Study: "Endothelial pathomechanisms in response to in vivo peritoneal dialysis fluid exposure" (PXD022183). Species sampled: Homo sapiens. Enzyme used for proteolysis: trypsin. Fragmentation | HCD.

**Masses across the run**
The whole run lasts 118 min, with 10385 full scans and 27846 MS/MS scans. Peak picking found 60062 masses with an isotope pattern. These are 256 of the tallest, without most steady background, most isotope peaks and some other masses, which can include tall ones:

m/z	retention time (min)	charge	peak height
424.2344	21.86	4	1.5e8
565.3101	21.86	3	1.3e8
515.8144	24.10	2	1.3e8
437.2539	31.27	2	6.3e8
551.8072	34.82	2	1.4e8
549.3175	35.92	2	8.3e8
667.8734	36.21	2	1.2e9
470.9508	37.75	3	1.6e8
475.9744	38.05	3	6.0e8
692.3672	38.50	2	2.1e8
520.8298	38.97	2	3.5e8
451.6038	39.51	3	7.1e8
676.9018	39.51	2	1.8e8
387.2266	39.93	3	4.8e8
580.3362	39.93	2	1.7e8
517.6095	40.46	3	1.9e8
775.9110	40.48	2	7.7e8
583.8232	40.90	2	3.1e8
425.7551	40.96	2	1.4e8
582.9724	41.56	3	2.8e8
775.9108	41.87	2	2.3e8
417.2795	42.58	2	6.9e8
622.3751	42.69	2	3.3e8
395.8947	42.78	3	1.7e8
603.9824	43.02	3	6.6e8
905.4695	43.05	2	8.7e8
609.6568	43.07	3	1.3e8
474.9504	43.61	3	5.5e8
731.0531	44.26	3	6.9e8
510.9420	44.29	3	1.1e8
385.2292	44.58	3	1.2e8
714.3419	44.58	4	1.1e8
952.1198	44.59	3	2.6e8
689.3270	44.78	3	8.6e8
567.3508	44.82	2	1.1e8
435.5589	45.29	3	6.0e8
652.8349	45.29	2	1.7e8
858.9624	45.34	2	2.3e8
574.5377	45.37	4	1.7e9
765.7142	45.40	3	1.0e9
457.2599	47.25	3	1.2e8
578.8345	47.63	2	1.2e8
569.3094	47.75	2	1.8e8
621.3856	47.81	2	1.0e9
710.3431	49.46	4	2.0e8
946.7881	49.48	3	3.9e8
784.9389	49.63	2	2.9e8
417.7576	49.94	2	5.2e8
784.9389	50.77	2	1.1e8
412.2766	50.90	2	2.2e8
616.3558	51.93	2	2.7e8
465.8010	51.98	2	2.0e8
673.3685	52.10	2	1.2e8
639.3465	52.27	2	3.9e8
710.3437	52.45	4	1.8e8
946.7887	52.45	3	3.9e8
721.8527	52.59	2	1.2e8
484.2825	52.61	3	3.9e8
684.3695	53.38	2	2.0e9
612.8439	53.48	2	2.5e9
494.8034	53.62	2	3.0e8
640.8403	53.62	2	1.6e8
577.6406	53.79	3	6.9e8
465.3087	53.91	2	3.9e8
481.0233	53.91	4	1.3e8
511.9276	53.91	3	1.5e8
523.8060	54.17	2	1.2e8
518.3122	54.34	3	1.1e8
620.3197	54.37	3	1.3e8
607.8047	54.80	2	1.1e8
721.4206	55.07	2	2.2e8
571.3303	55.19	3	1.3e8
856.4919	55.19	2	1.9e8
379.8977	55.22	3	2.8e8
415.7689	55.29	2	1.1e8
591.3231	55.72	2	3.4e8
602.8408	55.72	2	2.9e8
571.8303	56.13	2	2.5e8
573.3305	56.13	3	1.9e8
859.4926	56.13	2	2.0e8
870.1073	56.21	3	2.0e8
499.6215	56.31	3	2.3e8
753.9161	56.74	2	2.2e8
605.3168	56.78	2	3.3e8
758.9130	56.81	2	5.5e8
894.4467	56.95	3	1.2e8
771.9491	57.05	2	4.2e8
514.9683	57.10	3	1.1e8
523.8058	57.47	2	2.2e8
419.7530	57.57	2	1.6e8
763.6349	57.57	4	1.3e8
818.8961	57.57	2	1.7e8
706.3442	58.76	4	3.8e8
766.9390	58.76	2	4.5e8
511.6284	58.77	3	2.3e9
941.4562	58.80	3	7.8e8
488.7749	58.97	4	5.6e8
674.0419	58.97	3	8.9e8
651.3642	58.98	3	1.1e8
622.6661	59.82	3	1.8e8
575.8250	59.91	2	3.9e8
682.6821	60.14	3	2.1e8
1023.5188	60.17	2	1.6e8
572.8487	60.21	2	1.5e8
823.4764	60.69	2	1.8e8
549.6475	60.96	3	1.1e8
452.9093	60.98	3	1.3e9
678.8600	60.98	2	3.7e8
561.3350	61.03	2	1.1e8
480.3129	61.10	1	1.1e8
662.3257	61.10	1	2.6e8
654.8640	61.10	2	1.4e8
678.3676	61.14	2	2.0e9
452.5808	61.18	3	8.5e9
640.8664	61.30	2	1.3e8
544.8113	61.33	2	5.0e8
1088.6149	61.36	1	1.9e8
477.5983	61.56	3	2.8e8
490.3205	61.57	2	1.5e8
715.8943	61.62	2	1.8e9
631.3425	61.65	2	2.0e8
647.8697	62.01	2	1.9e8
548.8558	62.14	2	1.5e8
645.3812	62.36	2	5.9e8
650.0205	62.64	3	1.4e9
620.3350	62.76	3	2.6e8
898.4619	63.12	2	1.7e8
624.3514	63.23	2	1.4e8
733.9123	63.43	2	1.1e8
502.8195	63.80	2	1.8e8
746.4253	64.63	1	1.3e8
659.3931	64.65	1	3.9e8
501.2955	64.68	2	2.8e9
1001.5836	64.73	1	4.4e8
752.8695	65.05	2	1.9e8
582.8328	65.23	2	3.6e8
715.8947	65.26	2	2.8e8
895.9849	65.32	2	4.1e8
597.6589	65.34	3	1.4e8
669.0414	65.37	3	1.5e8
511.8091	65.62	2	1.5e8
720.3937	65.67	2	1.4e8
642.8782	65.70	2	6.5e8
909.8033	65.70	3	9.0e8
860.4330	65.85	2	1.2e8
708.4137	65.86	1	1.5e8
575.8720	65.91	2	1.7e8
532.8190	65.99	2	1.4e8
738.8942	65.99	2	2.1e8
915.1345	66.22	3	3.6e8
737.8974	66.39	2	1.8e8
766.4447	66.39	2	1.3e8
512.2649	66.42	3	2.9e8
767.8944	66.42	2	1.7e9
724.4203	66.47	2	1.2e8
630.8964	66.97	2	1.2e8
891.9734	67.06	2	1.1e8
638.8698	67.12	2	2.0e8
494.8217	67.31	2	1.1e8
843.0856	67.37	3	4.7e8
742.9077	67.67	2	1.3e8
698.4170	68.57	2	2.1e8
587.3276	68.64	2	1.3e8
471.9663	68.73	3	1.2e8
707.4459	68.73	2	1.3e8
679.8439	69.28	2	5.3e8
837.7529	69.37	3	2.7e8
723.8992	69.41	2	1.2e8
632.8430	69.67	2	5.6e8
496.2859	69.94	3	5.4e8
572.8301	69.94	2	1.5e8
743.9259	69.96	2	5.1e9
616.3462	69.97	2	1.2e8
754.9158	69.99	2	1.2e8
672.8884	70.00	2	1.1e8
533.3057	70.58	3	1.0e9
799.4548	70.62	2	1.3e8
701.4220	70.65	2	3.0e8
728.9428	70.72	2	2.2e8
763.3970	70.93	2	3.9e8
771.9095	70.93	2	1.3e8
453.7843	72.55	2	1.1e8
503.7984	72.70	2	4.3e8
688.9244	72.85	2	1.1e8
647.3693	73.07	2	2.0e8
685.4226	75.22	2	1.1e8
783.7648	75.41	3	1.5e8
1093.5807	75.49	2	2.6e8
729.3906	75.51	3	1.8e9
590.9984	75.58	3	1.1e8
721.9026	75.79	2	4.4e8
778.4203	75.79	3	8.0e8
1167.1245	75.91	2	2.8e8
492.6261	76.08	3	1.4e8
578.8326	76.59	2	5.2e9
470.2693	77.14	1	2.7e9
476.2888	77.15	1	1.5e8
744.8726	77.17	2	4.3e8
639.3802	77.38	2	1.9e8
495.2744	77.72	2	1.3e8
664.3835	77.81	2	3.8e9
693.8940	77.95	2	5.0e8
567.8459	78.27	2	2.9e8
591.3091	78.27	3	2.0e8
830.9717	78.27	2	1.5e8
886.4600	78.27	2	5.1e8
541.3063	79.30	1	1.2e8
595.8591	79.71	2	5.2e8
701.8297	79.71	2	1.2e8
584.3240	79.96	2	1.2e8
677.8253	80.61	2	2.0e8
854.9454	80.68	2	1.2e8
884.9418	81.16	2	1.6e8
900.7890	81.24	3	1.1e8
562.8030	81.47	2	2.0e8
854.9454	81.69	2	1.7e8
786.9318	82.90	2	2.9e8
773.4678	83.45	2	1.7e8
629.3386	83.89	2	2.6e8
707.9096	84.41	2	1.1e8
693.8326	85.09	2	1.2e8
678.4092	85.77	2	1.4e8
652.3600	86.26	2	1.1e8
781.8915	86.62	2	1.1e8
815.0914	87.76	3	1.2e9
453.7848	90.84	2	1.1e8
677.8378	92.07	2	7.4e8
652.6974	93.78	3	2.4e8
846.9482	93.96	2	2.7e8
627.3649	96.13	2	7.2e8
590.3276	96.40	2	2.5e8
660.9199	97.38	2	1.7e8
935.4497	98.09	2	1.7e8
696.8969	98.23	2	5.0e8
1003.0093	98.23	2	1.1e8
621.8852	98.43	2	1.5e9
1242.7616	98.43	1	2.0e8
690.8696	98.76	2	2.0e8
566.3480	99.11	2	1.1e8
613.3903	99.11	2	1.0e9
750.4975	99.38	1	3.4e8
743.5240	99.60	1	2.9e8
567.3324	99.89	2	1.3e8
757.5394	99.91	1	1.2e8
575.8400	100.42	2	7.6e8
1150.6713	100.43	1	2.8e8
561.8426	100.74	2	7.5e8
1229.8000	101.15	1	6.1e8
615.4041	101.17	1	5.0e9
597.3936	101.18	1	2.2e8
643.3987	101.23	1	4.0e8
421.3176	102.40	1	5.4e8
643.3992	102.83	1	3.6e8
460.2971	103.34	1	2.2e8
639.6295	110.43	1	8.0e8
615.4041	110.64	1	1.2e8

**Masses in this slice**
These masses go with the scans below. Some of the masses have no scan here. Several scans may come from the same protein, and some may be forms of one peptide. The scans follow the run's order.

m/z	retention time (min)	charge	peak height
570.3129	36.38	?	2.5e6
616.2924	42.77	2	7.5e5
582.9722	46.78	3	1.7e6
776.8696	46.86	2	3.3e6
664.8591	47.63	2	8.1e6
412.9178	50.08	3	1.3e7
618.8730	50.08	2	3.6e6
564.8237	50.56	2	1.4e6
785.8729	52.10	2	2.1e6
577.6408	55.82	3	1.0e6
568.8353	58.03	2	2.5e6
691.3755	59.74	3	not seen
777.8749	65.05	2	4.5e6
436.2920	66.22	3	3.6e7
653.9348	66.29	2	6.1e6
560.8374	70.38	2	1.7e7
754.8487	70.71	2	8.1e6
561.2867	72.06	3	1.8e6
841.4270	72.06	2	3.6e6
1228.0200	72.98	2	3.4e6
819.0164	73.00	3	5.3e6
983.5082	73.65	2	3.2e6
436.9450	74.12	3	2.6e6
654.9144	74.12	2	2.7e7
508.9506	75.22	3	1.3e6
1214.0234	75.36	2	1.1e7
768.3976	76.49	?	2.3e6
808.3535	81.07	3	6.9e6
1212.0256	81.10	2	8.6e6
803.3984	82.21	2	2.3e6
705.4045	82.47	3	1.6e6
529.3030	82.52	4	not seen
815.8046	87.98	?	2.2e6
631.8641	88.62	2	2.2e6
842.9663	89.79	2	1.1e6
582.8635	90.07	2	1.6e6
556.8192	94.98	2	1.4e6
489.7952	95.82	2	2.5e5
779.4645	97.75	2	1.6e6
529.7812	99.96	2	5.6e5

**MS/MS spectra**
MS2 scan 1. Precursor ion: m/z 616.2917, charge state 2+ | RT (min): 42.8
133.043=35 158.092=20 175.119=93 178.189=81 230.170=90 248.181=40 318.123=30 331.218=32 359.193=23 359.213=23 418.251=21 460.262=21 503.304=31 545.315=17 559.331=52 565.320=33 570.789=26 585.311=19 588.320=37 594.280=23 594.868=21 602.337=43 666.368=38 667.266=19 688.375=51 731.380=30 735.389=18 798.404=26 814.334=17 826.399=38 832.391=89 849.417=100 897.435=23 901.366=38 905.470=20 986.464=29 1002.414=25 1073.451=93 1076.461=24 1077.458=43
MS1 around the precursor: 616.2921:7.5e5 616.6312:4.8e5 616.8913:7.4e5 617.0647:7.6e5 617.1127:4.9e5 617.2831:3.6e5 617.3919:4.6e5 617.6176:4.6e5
Sequence: [+229.1629]-TSFTC[+57.0215]AC[+57.0215]R [99%]
Assignments:
immonium C(cam) 133.043
y1-NH3 158.092
y1 175.119
tag ion 230.170
y2-NH3 318.123
b1 331.218
b2 418.251
b3 565.320
b4 666.368
y5 667.266
a5 798.404
y6 814.334
b5 826.399
b6 897.435
y7 901.366

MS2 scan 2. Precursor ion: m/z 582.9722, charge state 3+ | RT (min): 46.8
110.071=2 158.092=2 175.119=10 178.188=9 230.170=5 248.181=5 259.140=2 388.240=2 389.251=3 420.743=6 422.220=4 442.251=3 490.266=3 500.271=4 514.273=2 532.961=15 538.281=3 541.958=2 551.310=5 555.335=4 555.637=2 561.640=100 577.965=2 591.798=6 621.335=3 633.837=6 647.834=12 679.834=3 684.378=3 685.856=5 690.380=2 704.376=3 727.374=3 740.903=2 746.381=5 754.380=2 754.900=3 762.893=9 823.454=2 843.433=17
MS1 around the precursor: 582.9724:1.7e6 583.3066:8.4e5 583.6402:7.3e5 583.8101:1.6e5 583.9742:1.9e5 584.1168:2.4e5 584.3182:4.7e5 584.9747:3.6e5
Sequence: [+229.1629]-M[+15.9949]ELERPGGNEITR [99%]
Assignments:
y1-NH3 158.092
y1 175.119
tag ion 230.170
y2-NH3 259.140
y3 389.251
y8++ 422.220
b2-CH4SO 442.251
y9++ 500.271
b3-CH4SO 555.335
precursor-CH4SO+++ 561.640
y11++ 621.335
b10++ 679.834
b4-CH4SO 684.378
y12++ 685.856
b11-H2O++ 727.374
y7 746.381
y8 843.433

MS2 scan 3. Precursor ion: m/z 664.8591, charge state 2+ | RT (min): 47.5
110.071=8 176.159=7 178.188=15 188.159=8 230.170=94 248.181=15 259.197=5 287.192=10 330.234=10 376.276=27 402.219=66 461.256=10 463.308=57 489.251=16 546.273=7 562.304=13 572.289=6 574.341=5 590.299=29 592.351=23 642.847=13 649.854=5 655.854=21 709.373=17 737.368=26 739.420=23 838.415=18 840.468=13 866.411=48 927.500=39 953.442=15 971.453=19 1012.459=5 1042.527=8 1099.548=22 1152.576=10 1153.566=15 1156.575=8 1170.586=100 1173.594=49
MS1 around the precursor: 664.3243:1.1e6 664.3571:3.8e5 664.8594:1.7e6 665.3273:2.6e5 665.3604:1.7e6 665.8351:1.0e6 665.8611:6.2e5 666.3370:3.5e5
Sequence: [+229.1629]-GDSTFESK[+229.1629] [99%]
Assignments:
tag ion 230.170
a1 259.197
b1 287.192
y1 376.276
b2 402.219
a3 461.256
y2 463.308
b3 489.251
a4 562.304
b4-H2O 572.289
y3-H2O 574.341
b4 590.299
y3 592.351
precursor-H2O++ 655.854
a5 709.373
b5 737.368
y4 739.420
a6 838.415
y5 840.468
b6 866.411
y6 927.500
b7 953.442
y7 1042.527

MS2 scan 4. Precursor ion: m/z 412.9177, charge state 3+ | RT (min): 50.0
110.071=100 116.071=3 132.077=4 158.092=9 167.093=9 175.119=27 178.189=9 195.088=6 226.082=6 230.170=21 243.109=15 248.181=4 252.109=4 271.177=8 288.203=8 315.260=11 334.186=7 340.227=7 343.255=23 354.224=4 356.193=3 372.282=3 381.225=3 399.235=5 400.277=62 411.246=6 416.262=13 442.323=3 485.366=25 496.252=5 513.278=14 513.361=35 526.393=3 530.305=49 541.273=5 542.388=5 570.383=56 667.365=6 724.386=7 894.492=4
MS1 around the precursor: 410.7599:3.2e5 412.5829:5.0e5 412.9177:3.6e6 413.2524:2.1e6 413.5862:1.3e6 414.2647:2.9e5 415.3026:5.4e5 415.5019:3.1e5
Sequence: [+229.1629]-LGLGHNQIR [99%]
Assignments:
immonium H 110.071
y1-NH3 158.092
int(GH-CO) 167.093
y1 175.119
int(GH) 195.088
tag ion 230.170
int(NQ) 243.109
int(HN) 252.109
y2-NH3 271.177
y2 288.203
a1 315.260
y5++ 334.186
b1 343.255
b5++ 354.224
int(NQI) 356.193
a2 372.282
y3-NH3 399.235
b2 400.277
b6++ 411.246
y3 416.262
a3 485.366
y4-NH3 513.278
b3 513.361
y4 530.305
a4 542.388
b4 570.383
y5 667.365
y6 724.386
y8 894.492

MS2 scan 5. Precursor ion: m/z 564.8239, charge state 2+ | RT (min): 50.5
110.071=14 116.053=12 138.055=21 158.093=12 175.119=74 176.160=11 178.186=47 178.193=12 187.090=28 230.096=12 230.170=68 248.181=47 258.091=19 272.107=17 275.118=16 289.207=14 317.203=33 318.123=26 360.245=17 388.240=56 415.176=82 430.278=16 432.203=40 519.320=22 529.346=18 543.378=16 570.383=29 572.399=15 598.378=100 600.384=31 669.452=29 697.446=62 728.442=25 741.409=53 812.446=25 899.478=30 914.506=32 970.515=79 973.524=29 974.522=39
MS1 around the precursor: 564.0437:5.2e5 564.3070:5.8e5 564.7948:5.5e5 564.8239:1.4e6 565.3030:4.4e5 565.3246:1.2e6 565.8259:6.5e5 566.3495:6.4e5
Sequence: [+229.1629]-SAPLVPC[+57.0215]R [99%]
Assignments:
y1-NH3 158.093
y1 175.119
int(PC[+57.0215]-CO) 230.096
tag ion 230.170
int(PC[+57.0215]) 258.091
a1 289.207
b1 317.203
y2-NH3 318.123
a2 360.245
b2 388.240
y3-NH3 415.176
y3 432.203
a4 570.383
b4 598.378
a5 669.452
b5 697.446
y6 741.409
y7 812.446

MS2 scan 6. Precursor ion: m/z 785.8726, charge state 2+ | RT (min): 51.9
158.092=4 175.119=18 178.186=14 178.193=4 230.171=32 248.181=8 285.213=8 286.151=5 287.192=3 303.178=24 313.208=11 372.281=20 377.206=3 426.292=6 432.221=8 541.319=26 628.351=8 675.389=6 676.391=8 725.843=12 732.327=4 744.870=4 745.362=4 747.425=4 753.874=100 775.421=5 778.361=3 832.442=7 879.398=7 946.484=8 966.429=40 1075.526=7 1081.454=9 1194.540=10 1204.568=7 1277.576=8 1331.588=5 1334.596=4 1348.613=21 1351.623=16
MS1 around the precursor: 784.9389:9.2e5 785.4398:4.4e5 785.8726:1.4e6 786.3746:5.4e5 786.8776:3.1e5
Sequence: [+229.1629]-M[+15.9949]IDSFGNEEQR [99%]
Assignments:
y1-NH3 158.092
y1 175.119
tag ion 230.171
y2-NH3 286.151
y2 303.178
b1 377.206
b2-CH4SO 426.292
y3 432.221
b3-CH4SO 541.319
b4-CH4SO 628.351
y6 732.327
precursor-CH4SO++ 753.874
b5-CH4SO 775.421
b6-CH4SO 832.442
y7 879.398
b7-CH4SO 946.484
y8 966.429
b8-CH4SO 1075.526
y9 1081.454
y10 1194.540
b9-CH4SO 1204.568

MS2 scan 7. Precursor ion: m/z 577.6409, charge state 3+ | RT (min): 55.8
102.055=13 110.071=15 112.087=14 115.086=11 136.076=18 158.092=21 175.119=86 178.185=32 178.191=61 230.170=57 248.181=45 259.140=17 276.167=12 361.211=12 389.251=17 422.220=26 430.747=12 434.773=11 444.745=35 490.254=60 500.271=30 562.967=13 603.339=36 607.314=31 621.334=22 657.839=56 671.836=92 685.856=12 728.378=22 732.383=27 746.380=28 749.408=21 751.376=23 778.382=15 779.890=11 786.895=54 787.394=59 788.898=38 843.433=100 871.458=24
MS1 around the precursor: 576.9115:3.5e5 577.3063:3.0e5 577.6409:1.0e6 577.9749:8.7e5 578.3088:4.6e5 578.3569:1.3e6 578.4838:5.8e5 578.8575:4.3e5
Compared with scan 2, this peptide measures about 15.99 Da lighter. The peaks in common include scan 2's y1, y3, y7, y8, y8++, y9++, y11++ and y12++. Shifted by that mass, divided by the ion's charge: scan 2's b10++ to 671.836.
Sequence: [+229.1629]-MELERPGGNEITR [99%]
Assignments:
immonium E 102.055
immonium R-NH3 112.087
y1-NH3 158.092
y1 175.119
tag ion 230.170
y2-NH3 259.140
y2 276.167
b1 361.211
y3 389.251
y8++ 422.220
b5++ 444.745
b2 490.254
y9++ 500.271
b3 603.339
b9++ 607.314
y11++ 621.334
b10++ 671.836
y12++ 685.856
b11++ 728.378
b4 732.383
y7 746.380
y8 843.433
b5-NH3 871.458

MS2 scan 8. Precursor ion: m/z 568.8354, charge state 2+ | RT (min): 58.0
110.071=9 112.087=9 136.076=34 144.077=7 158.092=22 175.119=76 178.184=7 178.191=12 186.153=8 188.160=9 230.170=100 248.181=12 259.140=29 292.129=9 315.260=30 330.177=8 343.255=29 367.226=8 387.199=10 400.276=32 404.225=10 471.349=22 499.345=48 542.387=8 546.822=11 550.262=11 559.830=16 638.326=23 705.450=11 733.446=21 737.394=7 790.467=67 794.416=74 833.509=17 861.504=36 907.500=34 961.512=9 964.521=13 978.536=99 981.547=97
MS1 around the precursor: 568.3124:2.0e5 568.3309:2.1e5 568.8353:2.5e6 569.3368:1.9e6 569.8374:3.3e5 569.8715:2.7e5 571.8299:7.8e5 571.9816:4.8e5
Sequence: [+229.1629]-LGVAYGATR [99%]
Assignments:
immonium R-NH3 112.087
immonium Y 136.076
y1-NH3 158.092
y1 175.119
tag ion 230.170
y2-NH3 259.140
int(AYG) 292.129
a1 315.260
y3-NH3 330.177
b1 343.255
y4-NH3 387.199
b2 400.276
y4 404.225
a3 471.349
b3 499.345
y5-NH3 550.262
precursor-H2O++ 559.830
y6 638.326
a5 705.450
b5 733.446
y7 737.394
b6 790.467
y8 794.416
a7 833.509
b7 861.504

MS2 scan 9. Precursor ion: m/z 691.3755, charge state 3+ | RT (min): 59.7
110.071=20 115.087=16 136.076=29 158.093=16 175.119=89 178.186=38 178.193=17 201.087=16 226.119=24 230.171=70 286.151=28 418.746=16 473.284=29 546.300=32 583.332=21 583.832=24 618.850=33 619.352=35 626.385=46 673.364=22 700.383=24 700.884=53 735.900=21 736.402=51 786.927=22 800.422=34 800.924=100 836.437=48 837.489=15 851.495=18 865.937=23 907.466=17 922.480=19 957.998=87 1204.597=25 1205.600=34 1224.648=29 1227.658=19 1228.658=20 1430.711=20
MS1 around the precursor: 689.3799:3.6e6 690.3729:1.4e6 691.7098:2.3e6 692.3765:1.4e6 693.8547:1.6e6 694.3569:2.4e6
Sequence: [+229.1629]-LGSRPQPAEAYAEAVQR [90%]
Assignments:
immonium Y 136.076
y1-NH3 158.093
y1 175.119
tag ion 230.171
y2-NH3 286.151
y4 473.284
b9++ 583.332
b9++ iso1 583.832
b10++ 618.850
b10++ iso1 619.352
b4-NH3 626.385
y6 673.364
b11++ 700.383
b12++ 735.900
b13++ 800.422
b6-NH3 851.495
y8 907.466
y11 1204.597
y11 iso1 1205.600

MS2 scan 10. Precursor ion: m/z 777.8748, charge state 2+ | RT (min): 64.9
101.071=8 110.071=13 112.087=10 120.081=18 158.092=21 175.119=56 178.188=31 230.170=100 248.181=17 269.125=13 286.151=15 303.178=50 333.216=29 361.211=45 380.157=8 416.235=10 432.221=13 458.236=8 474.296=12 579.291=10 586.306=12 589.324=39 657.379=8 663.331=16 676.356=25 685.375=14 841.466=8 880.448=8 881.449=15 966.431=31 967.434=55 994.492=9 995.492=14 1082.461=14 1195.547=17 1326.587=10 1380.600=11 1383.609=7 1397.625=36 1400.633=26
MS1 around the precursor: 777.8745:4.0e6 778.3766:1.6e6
Compared with scan 6, this peptide measures about 16.00 Da lighter. Shared peaks include that scan's y1, y2, y3 and y8. Shifted by that mass: scan 6's b1 to 361.211.
Sequence: [+229.1629]-MIDSFGNEEQR [99%]
Assignments:
immonium Q 101.071
immonium R-NH3 112.087
immonium F 120.081
y1-NH3 158.092
y1 175.119
tag ion 230.170
y2-NH3 286.151
y2 303.178
a1 333.216
b1 361.211
y3 432.221
b2 474.296
b3 589.324
b4 676.356
b6 880.448
y8 966.431
b7 994.492

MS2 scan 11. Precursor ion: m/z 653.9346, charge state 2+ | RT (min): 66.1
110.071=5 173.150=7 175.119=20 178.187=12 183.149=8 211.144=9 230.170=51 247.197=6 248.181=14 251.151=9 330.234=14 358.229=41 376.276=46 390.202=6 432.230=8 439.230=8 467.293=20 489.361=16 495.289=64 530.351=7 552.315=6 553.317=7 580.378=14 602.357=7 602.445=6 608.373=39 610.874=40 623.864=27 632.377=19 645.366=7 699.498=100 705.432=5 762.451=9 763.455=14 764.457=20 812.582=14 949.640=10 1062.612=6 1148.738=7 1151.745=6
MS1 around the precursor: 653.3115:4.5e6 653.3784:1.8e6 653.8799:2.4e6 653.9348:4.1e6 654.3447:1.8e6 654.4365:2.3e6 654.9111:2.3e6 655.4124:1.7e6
Sequence: [+229.1629]-QHLPLIK[+229.1629] [99%]
Assignments:
immonium H 110.071
int(LP-CO) 183.149
int(LP) 211.144
tag ion 230.170
int(HL) 251.151
a1 330.234
b1 358.229
y1 376.276
a2 467.293
y2 489.361
b2 495.289
a3 580.378
y3 602.445
b3 608.373
y4 699.498
b4 705.432
y5 812.582
y6 949.640

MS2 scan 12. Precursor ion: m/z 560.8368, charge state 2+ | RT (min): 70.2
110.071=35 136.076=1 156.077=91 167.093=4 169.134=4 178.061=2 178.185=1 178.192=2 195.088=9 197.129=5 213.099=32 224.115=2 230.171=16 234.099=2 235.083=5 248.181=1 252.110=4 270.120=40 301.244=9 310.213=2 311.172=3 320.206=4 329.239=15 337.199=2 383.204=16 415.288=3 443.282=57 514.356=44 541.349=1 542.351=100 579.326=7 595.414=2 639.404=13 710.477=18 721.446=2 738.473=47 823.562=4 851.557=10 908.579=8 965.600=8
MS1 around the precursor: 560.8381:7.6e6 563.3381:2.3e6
Sequence: [+229.1629]-VNVPVIGGH [99%]
Assignments:
immonium H 110.071
y1 156.077
int(VP-CO) 169.134
y2-H2O 195.088
int(VP) 197.129
y2 213.099
tag ion 230.171
y3-H2O 252.110
y3 270.120
a1 301.244
int(PVI) 310.213
int(NVP) 311.172
b1 329.239
y4 383.204
a2 415.288
b2 443.282
a3 514.356
b3 542.351
y6 579.326
b4 639.404
a5 710.477
b5-NH3 721.446
b5 738.473
a6 823.562
b6 851.557
b7 908.579
b8 965.600

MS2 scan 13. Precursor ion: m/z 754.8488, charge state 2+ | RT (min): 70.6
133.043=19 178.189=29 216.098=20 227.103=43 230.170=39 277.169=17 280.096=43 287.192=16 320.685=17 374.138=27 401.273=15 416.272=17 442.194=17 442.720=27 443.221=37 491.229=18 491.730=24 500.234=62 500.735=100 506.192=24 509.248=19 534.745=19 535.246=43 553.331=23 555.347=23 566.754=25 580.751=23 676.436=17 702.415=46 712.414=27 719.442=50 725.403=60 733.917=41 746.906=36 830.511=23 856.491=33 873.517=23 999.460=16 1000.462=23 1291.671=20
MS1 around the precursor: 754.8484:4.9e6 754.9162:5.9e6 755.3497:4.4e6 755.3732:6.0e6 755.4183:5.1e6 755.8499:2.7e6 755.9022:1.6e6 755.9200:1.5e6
Sequence: [+229.1629]-VSHSEDDC[+57.0215]LAF [50%]
Assignments:
immonium C(cam) 133.043
tag ion 230.170
b2 416.272
b6++ 442.720
b7-H2O++ 491.229
b7++ 500.234
b3 553.331
b7 999.460

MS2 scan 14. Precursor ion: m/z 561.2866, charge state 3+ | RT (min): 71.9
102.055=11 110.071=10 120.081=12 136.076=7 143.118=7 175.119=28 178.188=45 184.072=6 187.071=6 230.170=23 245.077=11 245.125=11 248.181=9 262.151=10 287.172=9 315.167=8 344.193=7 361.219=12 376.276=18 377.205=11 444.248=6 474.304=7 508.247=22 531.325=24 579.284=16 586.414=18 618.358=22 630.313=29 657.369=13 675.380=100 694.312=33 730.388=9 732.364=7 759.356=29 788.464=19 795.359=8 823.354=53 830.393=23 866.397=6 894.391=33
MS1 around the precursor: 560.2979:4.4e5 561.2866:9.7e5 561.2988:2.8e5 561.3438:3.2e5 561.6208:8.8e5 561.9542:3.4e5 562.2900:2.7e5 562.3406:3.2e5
Sequence: [+229.1629]-M[+15.9949]MADEALGSGLVSR [90%]; [+229.1629]-MM[+15.9949]ADEALGSGLVSR [10%]
Too few site-determining ions to place the modification firmly.
Assignments (top candidate):
immonium E 102.055
y1 175.119
int(AD) 187.071
tag ion 230.170
int(DE) 245.077
y2-NH3 245.125
y2 262.151
int(LGSG) 315.167
y3-NH3 344.193
y3 361.219
b1 377.205
b2-CH4SO 444.248
y4 474.304
b2 508.247
y5 531.325
b3 579.284
y6 618.358
b4-CH4SO 630.313
y7-H2O 657.369
y7 675.380
b4 694.312
b5-CH4SO 759.356
y8 788.464
a5 795.359
b5 823.354
b6-CH4SO 830.393
a6 866.397
b6 894.391

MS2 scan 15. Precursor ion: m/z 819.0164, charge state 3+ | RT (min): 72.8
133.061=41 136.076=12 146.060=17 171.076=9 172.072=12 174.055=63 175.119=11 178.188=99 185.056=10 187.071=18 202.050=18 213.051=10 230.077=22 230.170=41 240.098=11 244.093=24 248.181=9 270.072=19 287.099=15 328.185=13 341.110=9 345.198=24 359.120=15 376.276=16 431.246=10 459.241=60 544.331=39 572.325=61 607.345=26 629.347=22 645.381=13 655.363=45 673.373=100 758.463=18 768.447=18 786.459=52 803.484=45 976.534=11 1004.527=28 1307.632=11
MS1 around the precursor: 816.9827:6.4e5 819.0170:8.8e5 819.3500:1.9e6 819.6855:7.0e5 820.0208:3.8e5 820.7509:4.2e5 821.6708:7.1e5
Sequence: [+229.1629]-DNLTLW[+31.9898]TSDQQDDDGGEGNN [40%]
Assignments:
y1 133.061
int(GN) 172.072
int(GE) 187.071
y2-NH3 230.077
tag ion 230.170
int(DQ) 244.093
y3-NH3 287.099
b1 345.198
int(QDD) 359.120
a2 431.246
b2 459.241
a3 544.331
b3 572.325
a4 645.381
b4-H2O 655.363
b4 673.373
a5 758.463
b5-H2O 768.447
b5 786.459
a6 976.534
b6 1004.527
b9 1307.632

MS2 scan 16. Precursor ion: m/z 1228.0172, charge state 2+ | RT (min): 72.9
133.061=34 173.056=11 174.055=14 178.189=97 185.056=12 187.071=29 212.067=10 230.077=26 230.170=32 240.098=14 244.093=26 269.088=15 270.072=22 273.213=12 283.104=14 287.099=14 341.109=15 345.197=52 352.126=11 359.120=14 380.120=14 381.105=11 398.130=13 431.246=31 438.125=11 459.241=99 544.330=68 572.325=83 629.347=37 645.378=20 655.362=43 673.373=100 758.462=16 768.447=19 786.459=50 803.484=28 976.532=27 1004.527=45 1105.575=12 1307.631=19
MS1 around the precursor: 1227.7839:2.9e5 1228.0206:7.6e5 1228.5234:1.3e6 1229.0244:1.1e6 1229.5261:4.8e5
Sequence: [+229.1629]-DNLTLW[+31.9898]TSDQQDDDGGEGNN [40%]
Assignments:
y1 133.061
int(DG) 173.056
int(GE) 187.071
y2-NH3 230.077
tag ion 230.170
int(DQ) 244.093
y3-NH3 287.099
b1 345.197
int(QDD) 359.120
a2 431.246
b2 459.241
a3 544.330
b3 572.325
a4 645.378
b4-H2O 655.362
b4 673.373
a5 758.462
b5-H2O 768.447
b5 786.459
a6 976.532
b6 1004.527
b7 1105.575
b9 1307.631

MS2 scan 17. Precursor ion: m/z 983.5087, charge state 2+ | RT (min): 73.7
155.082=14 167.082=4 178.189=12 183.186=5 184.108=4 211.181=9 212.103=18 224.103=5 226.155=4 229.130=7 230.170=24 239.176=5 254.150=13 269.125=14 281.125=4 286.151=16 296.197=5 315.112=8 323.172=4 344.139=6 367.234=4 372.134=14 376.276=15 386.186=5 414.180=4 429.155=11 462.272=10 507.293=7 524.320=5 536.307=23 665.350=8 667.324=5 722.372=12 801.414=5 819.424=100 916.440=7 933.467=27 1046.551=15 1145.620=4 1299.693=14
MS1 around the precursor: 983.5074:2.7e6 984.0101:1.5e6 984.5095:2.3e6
Sequence: none found

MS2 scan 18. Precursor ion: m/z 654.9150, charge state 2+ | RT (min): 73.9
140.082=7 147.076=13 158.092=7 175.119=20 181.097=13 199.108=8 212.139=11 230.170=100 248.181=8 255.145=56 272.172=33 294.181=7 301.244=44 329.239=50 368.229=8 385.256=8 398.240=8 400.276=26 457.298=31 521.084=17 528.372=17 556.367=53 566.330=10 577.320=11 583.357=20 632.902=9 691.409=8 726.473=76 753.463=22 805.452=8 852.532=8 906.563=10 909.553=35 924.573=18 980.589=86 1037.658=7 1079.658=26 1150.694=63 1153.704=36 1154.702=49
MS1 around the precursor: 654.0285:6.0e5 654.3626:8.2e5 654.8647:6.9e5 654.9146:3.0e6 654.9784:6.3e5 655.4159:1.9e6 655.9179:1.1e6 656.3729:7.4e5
Sequence: [+229.1629]-VAGVVAPTLPR [99%]
Assignments:
y1-NH3 158.092
y1 175.119
int(PT-H2O) 181.097
int(PT) 199.108
tag ion 230.170
y2-NH3 255.145
y2 272.172
a1 301.244
b1 329.239
y3-NH3 368.229
y3 385.256
b2 400.276
b3 457.298
a4 528.372
b4 556.367
y5-NH3 566.330
y5 583.357
b6 726.473
y7 753.463
y8 852.532
b8-H2O 906.563
y9 909.553
b8 924.573
y10 980.589
b9 1037.658

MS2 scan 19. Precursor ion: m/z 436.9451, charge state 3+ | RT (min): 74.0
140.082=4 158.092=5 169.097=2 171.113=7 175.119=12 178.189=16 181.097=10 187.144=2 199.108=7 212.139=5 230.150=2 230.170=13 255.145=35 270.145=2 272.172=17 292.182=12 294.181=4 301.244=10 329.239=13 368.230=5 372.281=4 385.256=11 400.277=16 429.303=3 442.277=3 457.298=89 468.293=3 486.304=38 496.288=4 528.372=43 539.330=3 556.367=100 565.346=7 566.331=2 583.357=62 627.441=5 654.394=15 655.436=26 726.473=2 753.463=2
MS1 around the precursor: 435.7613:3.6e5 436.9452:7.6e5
The same neutral mass as scan 18, in a different charge state and at about the same time. The peaks in common include scan 18's b3, b4, b6, y1, y2, y3, y5 and y7.
Sequence: [+229.1629]-VAGVVAPTLPR [99%]
Assignments:
y1-NH3 158.092
int(AP) 169.097
int(VA) 171.113
y1 175.119
int(PT-H2O) 181.097
int(PT) 199.108
tag ion 230.170
y2-NH3 255.145
int(APT) 270.145
y2 272.172
y5++ 292.182
a1 301.244
b1 329.239
y3-NH3 368.230
a2 372.281
y3 385.256
b2 400.277
a3 429.303
b3 457.298
y4-H2O 468.293
y4 486.304
a4 528.372
b4 556.367
y5-H2O 565.346
y5-NH3 566.331
y5 583.357
a5 627.441
y6 654.394
b5 655.436
b6 726.473
y7 753.463

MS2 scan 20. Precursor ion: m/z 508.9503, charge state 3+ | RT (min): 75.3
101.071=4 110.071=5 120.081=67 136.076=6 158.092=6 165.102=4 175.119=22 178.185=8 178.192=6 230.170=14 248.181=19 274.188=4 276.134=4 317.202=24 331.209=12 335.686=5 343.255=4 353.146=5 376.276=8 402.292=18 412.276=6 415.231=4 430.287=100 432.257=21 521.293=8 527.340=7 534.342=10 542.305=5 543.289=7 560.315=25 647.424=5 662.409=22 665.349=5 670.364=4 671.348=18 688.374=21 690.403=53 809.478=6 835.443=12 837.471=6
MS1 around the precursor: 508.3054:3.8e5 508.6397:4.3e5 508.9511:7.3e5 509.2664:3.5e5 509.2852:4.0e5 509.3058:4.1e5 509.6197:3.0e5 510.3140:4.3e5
Sequence: [+229.1629]-SIPYFQQTGVR [99%]
Assignments:
immonium Q 101.071
immonium F 120.081
immonium Y 136.076
y1-NH3 158.092
y1 175.119
tag ion 230.170
y2 274.188
int(FQ) 276.134
b1 317.202
y3 331.209
y6-H2O++ 335.686
a2 402.292
b2-H2O 412.276
y4-NH3 415.231
b2 430.287
y4 432.257
b3 527.340
y5-H2O 542.305
y5-NH3 543.289
y5 560.315
a4 662.409
y6-H2O 670.364
y6-NH3 671.348
y6 688.374
b4 690.403
a5 809.478
y7 835.443
b5 837.471

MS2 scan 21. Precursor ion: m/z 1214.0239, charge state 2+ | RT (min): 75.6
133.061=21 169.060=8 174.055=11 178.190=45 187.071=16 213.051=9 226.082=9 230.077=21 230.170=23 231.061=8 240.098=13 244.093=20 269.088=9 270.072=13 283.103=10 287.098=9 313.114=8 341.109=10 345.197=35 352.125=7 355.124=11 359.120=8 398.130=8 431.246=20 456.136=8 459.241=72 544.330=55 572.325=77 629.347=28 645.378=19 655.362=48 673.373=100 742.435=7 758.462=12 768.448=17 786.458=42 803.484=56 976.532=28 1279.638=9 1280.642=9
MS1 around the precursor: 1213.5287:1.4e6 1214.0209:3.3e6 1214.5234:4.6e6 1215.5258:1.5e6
Sequence: [+229.1629]-DNLTLW[+3.9949]TSDQQDDDGGEGNN [40%]
Assignments:
y1 133.061
int(GE-H2O) 169.060
int(GE) 187.071
y2-NH3 230.077
tag ion 230.170
int(DD) 231.061
int(DQ) 244.093
y3-NH3 287.098
b1 345.197
int(QDD) 359.120
a2 431.246
b2 459.241
a3 544.330
b3 572.325
a4 645.378
b4-H2O 655.362
b4 673.373
a5 758.462
b5-H2O 768.448
b5 786.458
b6 976.532
b9 1279.638
b9 iso1 1280.642

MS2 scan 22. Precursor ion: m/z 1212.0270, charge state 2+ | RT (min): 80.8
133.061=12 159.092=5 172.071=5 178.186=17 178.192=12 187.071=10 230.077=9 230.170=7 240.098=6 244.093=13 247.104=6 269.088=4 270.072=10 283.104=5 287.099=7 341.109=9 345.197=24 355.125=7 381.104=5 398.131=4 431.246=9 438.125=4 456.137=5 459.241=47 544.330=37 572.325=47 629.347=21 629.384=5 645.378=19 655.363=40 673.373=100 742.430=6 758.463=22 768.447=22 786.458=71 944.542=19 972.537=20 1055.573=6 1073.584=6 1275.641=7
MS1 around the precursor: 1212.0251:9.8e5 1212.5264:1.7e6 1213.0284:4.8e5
Sequence: [+229.1629]-DNLTLWTSDQQDDDGGEGNN [99%]
Assignments:
y1 133.061
immonium W 159.092
int(GN) 172.071
int(GE) 187.071
y2-NH3 230.077
tag ion 230.170
int(DQ) 244.093
y2 247.104
y3-NH3 287.099
b1 345.197
a2 431.246
b2 459.241
a3 544.330
b3 572.325
a4 645.378
b4-H2O 655.363
b4 673.373
a5 758.463
b5-H2O 768.447
b5 786.458
a6 944.542
b6 972.537
b7-H2O 1055.573
b7 1073.584
b9 1275.641

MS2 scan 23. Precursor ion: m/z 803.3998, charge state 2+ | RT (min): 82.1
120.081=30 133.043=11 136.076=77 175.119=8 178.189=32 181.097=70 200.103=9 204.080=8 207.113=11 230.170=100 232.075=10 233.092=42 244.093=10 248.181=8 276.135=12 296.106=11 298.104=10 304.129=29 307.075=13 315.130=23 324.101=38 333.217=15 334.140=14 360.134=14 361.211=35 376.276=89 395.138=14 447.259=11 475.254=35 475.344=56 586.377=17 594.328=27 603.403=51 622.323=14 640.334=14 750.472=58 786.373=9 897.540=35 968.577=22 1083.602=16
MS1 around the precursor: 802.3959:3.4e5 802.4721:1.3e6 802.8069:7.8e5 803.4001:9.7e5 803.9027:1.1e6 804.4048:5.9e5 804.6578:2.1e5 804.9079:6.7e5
Sequence: YC[+57.0215]AQDAFFQVK[+229.1629] [99%]
Assignments:
immonium F 120.081
immonium C(cam) 133.043
immonium Y 136.076
int(AQ) 200.103
int(C[+57.0215]A-CO) 204.080
tag ion 230.170
int(C[+57.0215]A) 232.075
int(QD) 244.093
int(FQ) 276.135
a2 296.106
int(AQD) 315.130
b2 324.101
int(DAF) 334.140
int(C[+57.0215]AQ) 360.134
y1 376.276
b3 395.138
y2 475.344
y3-NH3 586.377
y3 603.403
y4 750.472
y5 897.540
y6 968.577
y7 1083.602

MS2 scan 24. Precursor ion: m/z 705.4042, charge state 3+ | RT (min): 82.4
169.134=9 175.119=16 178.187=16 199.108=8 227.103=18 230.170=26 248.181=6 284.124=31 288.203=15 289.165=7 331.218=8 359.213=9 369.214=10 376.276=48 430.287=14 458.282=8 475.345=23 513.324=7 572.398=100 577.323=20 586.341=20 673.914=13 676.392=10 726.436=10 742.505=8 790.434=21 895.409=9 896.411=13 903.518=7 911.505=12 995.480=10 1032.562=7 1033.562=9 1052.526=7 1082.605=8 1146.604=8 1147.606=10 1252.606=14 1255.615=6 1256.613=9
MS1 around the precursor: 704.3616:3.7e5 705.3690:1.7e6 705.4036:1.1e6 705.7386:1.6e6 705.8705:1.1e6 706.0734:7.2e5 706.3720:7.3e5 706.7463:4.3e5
Sequence: [+229.1629]-TVM[+15.9949]VNIENPEGIPVK[+229.1629] [99%]
Assignments:
int(PE-CO) 199.108
int(PE) 227.103
tag ion 230.170
int(PEG) 284.124
b1 331.218
y1 376.276
b2 430.287
y2 475.345
b3-CH4SO 513.324
y3 572.398
b3 577.323
b4 676.392
b5-CH4SO 726.436
y5 742.505
b5 790.434
b6 903.518
b7 1032.562
b7 iso1 1033.562
b8-CH4SO 1082.605
b8 1146.604
b8 iso1 1147.606

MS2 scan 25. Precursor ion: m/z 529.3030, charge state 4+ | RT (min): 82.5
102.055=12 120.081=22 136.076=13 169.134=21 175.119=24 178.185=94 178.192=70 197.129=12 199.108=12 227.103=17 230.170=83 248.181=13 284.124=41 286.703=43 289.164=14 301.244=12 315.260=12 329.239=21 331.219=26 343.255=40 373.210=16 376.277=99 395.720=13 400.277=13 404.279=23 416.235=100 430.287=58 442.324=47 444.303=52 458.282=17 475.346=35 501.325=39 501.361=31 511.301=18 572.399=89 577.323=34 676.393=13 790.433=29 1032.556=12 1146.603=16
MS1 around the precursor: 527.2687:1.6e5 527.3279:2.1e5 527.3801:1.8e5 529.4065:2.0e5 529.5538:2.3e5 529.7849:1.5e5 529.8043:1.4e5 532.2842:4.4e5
Same neutral mass as scan 24, in a different charge state and at about the same time. Recurring here: that scan's b3, b4, b5, b7, b8, y1, y2 and y3.
Sequence: [+229.1629]-TVM[+15.9949]VNIENPEGIPVK[+229.1629] [99%]
Assignments:
immonium E 102.055
tag ion 230.170
int(PEG) 284.124
y3++ 286.703
b1 331.219
y1 376.277
b2 430.287
y2 475.346
y3 572.399
b3 577.323
b4 676.393
b5 790.433
b7 1032.556
b8 1146.603

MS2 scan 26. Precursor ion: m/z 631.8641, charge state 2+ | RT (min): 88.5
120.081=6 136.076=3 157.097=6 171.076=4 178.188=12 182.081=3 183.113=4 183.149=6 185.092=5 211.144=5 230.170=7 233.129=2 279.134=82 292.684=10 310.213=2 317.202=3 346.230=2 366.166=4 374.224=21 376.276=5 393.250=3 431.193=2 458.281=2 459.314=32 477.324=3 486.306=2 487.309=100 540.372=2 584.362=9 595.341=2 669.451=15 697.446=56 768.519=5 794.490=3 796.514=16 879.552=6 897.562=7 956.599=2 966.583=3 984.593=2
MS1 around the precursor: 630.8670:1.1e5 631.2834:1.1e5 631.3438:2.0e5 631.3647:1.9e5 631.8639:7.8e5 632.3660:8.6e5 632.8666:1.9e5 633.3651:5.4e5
Sequence: [+229.1629]-SGIPIVTSPY [99%]
Assignments:
immonium Y 136.076
int(SP-CO) 157.097
y1 182.081
int(IP-CO) 183.149
int(SP) 185.092
int(IP) 211.144
tag ion 230.170
y2 279.134
int(PIV) 310.213
b1 317.202
a2 346.230
y3 366.166
b2 374.224
a3 459.314
b3 487.309
b4 584.362
int(PIVTSP) 595.341
a5 669.451
b5 697.446
a6 768.519
b6 796.514
b7-H2O 879.552
b7 897.562
a8 956.599
b8-H2O 966.583
b8 984.593

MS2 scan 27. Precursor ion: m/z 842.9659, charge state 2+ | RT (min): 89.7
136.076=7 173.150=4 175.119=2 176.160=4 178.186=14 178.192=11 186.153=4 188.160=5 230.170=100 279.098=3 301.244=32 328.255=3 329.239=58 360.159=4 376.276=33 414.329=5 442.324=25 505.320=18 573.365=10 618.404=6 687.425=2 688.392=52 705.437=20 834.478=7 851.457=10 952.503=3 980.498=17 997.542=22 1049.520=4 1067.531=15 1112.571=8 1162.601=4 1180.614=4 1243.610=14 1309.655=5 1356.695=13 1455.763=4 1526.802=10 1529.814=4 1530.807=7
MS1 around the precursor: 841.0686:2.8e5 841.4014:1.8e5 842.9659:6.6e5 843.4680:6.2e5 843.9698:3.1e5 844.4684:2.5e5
Sequence: [+229.1629]-VIMDYESLEK[+229.1629] [99%]
Assignments:
immonium Y 136.076
tag ion 230.170
int(DY) 279.098
a1 301.244
b1 329.239
int(IMD) 360.159
y1 376.276
a2 414.329
b2 442.324
y2 505.320
b3 573.365
y3 618.404
y4-H2O 687.425
b4 688.392
y4 705.437
y5 834.478
b5 851.457
a6 952.503
b6 980.498
y6 997.542
b7-H2O 1049.520
b7 1067.531
y7 1112.571
b8-H2O 1162.601
b8 1180.614
y8 1243.610
b9 1309.655
y9 1356.695

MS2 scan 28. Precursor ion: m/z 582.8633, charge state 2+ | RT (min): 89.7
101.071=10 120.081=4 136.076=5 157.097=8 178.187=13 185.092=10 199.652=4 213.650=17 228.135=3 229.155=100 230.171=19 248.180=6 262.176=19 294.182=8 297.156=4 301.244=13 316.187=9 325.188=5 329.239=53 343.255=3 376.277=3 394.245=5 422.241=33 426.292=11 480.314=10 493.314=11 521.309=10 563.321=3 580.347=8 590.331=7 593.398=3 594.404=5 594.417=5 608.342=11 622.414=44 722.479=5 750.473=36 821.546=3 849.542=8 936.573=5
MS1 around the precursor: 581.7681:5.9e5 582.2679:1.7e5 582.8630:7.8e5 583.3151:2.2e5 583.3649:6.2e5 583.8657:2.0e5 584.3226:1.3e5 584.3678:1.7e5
Sequence: [+229.1629]-VPPVQVSPL [99%]
Assignments:
immonium Q 101.071
int(SP-CO) 157.097
int(SP) 185.092
int(VQ) 228.135
y2 229.155
tag ion 230.171
int(PPV) 294.182
a1 301.244
y3 316.187
int(PVQ) 325.188
b1 329.239
int(PPVQ) 422.241
b2 426.292
int(PPVQV) 521.309
a4 594.417
int(PPVQVS) 608.342
b4 622.414
a5 722.479
b5 750.473
a6 821.546
b6 849.542
b7 936.573

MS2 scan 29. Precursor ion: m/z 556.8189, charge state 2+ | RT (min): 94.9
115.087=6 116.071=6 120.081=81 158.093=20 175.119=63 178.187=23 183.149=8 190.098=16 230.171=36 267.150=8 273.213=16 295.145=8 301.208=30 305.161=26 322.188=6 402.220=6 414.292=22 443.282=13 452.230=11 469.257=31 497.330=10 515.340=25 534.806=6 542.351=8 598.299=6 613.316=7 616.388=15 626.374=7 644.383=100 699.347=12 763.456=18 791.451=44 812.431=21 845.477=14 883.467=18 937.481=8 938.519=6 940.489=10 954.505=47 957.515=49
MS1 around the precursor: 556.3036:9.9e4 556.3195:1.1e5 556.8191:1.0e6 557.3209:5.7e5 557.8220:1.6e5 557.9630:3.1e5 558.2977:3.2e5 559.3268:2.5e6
Sequence: [+229.1629]-ALTEFFR [99%]
Assignments:
immonium F 120.081
y1-NH3 158.093
y1 175.119
tag ion 230.171
int(FF-CO) 267.150
a1 273.213
int(FF) 295.145
b1 301.208
y2-NH3 305.161
y2 322.188
b2 414.292
y3-NH3 452.230
y3 469.257
b3-H2O 497.330
b3 515.340
y4 598.299
a4 616.388
b4-H2O 626.374
b4 644.383
y5 699.347
a5 763.456
b5 791.451
y6 812.431
b6 938.519

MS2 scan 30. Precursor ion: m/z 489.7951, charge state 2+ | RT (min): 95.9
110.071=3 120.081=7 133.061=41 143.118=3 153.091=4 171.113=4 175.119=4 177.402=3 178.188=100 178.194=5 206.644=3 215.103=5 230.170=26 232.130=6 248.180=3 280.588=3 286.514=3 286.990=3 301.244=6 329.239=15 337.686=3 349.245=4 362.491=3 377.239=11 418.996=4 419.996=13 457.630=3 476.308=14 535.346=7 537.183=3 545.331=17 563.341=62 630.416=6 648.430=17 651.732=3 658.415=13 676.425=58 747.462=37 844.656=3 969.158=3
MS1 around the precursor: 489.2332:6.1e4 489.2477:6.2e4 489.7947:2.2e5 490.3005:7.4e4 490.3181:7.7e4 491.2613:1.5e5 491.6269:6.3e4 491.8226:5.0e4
Sequence: [+229.1629]-VFSLAVN [99%]
Assignments:
immonium F 120.081
y1 133.061
int(AV-CO) 143.118
int(AV) 171.113
y2-NH3 215.103
tag ion 230.170
y2 232.130
a1 301.244
b1 329.239
b2 476.308
a3 535.346
b3-H2O 545.331
b3 563.341
a4 648.430
b4-H2O 658.415
b4 676.425
b5 747.462

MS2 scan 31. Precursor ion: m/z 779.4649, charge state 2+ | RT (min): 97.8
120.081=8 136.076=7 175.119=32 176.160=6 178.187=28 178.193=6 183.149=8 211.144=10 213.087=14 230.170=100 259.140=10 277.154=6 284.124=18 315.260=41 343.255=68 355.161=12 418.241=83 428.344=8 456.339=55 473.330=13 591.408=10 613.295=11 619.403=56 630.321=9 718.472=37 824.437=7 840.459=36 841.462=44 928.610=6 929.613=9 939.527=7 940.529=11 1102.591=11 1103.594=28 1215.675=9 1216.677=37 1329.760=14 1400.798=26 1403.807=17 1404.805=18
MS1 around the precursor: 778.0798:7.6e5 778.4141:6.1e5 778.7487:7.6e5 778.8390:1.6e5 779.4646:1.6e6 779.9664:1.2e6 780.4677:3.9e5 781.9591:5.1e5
Sequence: [+229.1629]-IIYVPLPDAATR [99%]
Assignments:
immonium Y 136.076
y1 175.119
int(PL-CO) 183.149
int(PL) 211.144
int(PD) 213.087
tag ion 230.170
y2-NH3 259.140
int(IY) 277.154
int(PDA) 284.124
a1 315.260
b1 343.255
int(PDAA) 355.161
y4 418.241
a2 428.344
b2 456.339
a3 591.408
y6-NH3 613.295
b3 619.403
y6 630.321
b4 718.472
y8 840.459
b6 928.610
y9 939.527
y10 1102.591
y11 1215.675

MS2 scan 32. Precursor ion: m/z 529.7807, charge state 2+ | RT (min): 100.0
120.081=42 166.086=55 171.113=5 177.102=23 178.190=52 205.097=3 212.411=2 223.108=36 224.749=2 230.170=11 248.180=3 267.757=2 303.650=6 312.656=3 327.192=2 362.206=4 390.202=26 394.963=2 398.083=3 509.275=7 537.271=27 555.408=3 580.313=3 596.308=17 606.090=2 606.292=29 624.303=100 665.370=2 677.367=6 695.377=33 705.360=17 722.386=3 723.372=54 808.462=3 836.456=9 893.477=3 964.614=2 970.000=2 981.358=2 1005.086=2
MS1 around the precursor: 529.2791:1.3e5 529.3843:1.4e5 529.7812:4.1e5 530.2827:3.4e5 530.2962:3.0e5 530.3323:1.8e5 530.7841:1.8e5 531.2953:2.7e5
Sequence: [+229.1629]-C[+57.0215]FSVLGF [99%]
Assignments:
immonium F 120.081
y1 166.086
int(LG) 171.113
y2-H2O 205.097
y2 223.108
tag ion 230.170
a1 362.206
b1 390.202
a2 509.275
b2 537.271
a3 596.308
b3-H2O 606.292
b3 624.303
a4 695.377
b4-H2O 705.360
b4 723.372
a5 808.462
b5 836.456
b6 893.477

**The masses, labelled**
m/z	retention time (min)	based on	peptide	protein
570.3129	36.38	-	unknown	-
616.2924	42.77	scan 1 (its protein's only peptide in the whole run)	[+229.1629]-TSFTC[+57.0215]AC[+57.0215]R	MMRN1 (rests on one peptide)
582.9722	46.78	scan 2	[+229.1629]-M[+15.9949]ELERPGGNEITR	FGA
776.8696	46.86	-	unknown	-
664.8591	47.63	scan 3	[+229.1629]-GDSTFESK[+229.1629]	FGA
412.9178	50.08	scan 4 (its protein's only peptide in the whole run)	[+229.1629]-LGLGHNQIR	BGN (rests on one peptide)
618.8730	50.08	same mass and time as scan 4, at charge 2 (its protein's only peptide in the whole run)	[+229.1629]-LGLGHNQIR	BGN (rests on one peptide)
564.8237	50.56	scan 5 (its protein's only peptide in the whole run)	[+229.1629]-SAPLVPC[+57.0215]R	SLC22A3 (rests on one peptide)
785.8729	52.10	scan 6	[+229.1629]-M[+15.9949]IDSFGNEEQR	ACAD8
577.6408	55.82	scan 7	[+229.1629]-MELERPGGNEITR	FGA
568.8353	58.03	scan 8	[+229.1629]-LGVAYGATR	ATP5ME
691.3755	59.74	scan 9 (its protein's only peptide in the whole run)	[+229.1629]-LGSRPQPAEAYAEAVQR	HECTD3 (rests on one peptide)
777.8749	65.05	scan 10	[+229.1629]-MIDSFGNEEQR	ACAD8
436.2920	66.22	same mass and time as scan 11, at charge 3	[+229.1629]-QHLPLIK[+229.1629]	FGA
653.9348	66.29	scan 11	[+229.1629]-QHLPLIK[+229.1629]	FGA
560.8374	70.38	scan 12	[+229.1629]-VNVPVIGGH	MDH2
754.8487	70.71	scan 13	[+229.1629]-VSHSEDDC[+57.0215]LAF (uncertain)	C3, if the peptide is right
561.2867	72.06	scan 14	[+229.1629]-M[+15.9949]MADEALGSGLVSR (site uncertain)	ECH1
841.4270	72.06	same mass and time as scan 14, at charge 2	[+229.1629]-M[+15.9949]MADEALGSGLVSR (site uncertain)	ECH1
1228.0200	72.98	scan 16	[+229.1629]-DNLTLW[+31.9898]TSDQQDDDGGEGNN (only a guess)	YWHAG, if the peptide is right
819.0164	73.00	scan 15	[+229.1629]-DNLTLW[+31.9898]TSDQQDDDGGEGNN (only a guess)	YWHAG, if the peptide is right
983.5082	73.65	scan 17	unknown	-
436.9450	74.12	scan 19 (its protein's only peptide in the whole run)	[+229.1629]-VAGVVAPTLPR	RECQL (rests on one peptide)
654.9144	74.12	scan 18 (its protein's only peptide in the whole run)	[+229.1629]-VAGVVAPTLPR	RECQL (rests on one peptide)
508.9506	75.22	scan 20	[+229.1629]-SIPYFQQTGVR	PGM1
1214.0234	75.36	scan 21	[+229.1629]-DNLTLW[+3.9949]TSDQQDDDGGEGNN (only a guess)	YWHAG, if the peptide is right
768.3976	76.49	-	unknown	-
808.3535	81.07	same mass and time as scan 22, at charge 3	[+229.1629]-DNLTLWTSDQQDDDGGEGNN	YWHAG
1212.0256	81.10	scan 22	[+229.1629]-DNLTLWTSDQQDDDGGEGNN	YWHAG
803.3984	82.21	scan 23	YC[+57.0215]AQDAFFQVK[+229.1629]	ECH1
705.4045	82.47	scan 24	[+229.1629]-TVM[+15.9949]VNIENPEGIPVK[+229.1629]	C3
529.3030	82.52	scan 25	[+229.1629]-TVM[+15.9949]VNIENPEGIPVK[+229.1629]	C3
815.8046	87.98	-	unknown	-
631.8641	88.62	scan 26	[+229.1629]-SGIPIVTSPY	C3
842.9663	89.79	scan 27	[+229.1629]-VIMDYESLEK[+229.1629]	PNP
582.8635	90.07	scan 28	[+229.1629]-VPPVQVSPL	ATP5ME
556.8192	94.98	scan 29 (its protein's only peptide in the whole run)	[+229.1629]-ALTEFFR	ABHD15 (rests on one peptide)
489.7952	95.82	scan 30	[+229.1629]-VFSLAVN	C3
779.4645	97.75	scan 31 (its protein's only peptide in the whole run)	[+229.1629]-IIYVPLPDAATR	AFG2A (rests on one peptide)
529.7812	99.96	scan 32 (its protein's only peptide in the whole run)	[+229.1629]-C[+57.0215]FSVLGF	XRCC5 (rests on one peptide)

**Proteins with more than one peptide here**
- Scans 2, 3, 7 and 11: 3 peptides of Fibrinogen alpha chain (FGA, P02671). These scans cover residues 219-225, 259-271 and 592-599 of its 866 residues.
- Scans 8 and 28: 2 peptides of ATP synthase F(0) complex subunit e, mitochondrial (ATP5ME, P56385). These scans cover residues 2-10 and 21-29 of its 69 residues.
- Scans 14 and 23: 2 peptides of Delta(3,5)-Delta(2,4)-dienoyl-CoA isomerase, mitochondrial (ECH1, Q13011). These scans cover residues 186-196 and 232-245 of its 328 residues.
- Scans 24, 25, 26 and 30: 3 peptides of Complement C3 (C3, P01024). These scans cover residues 162-176, 344-353 and 1085-1091 of its 1663 residues. Scan 13 may belong here too.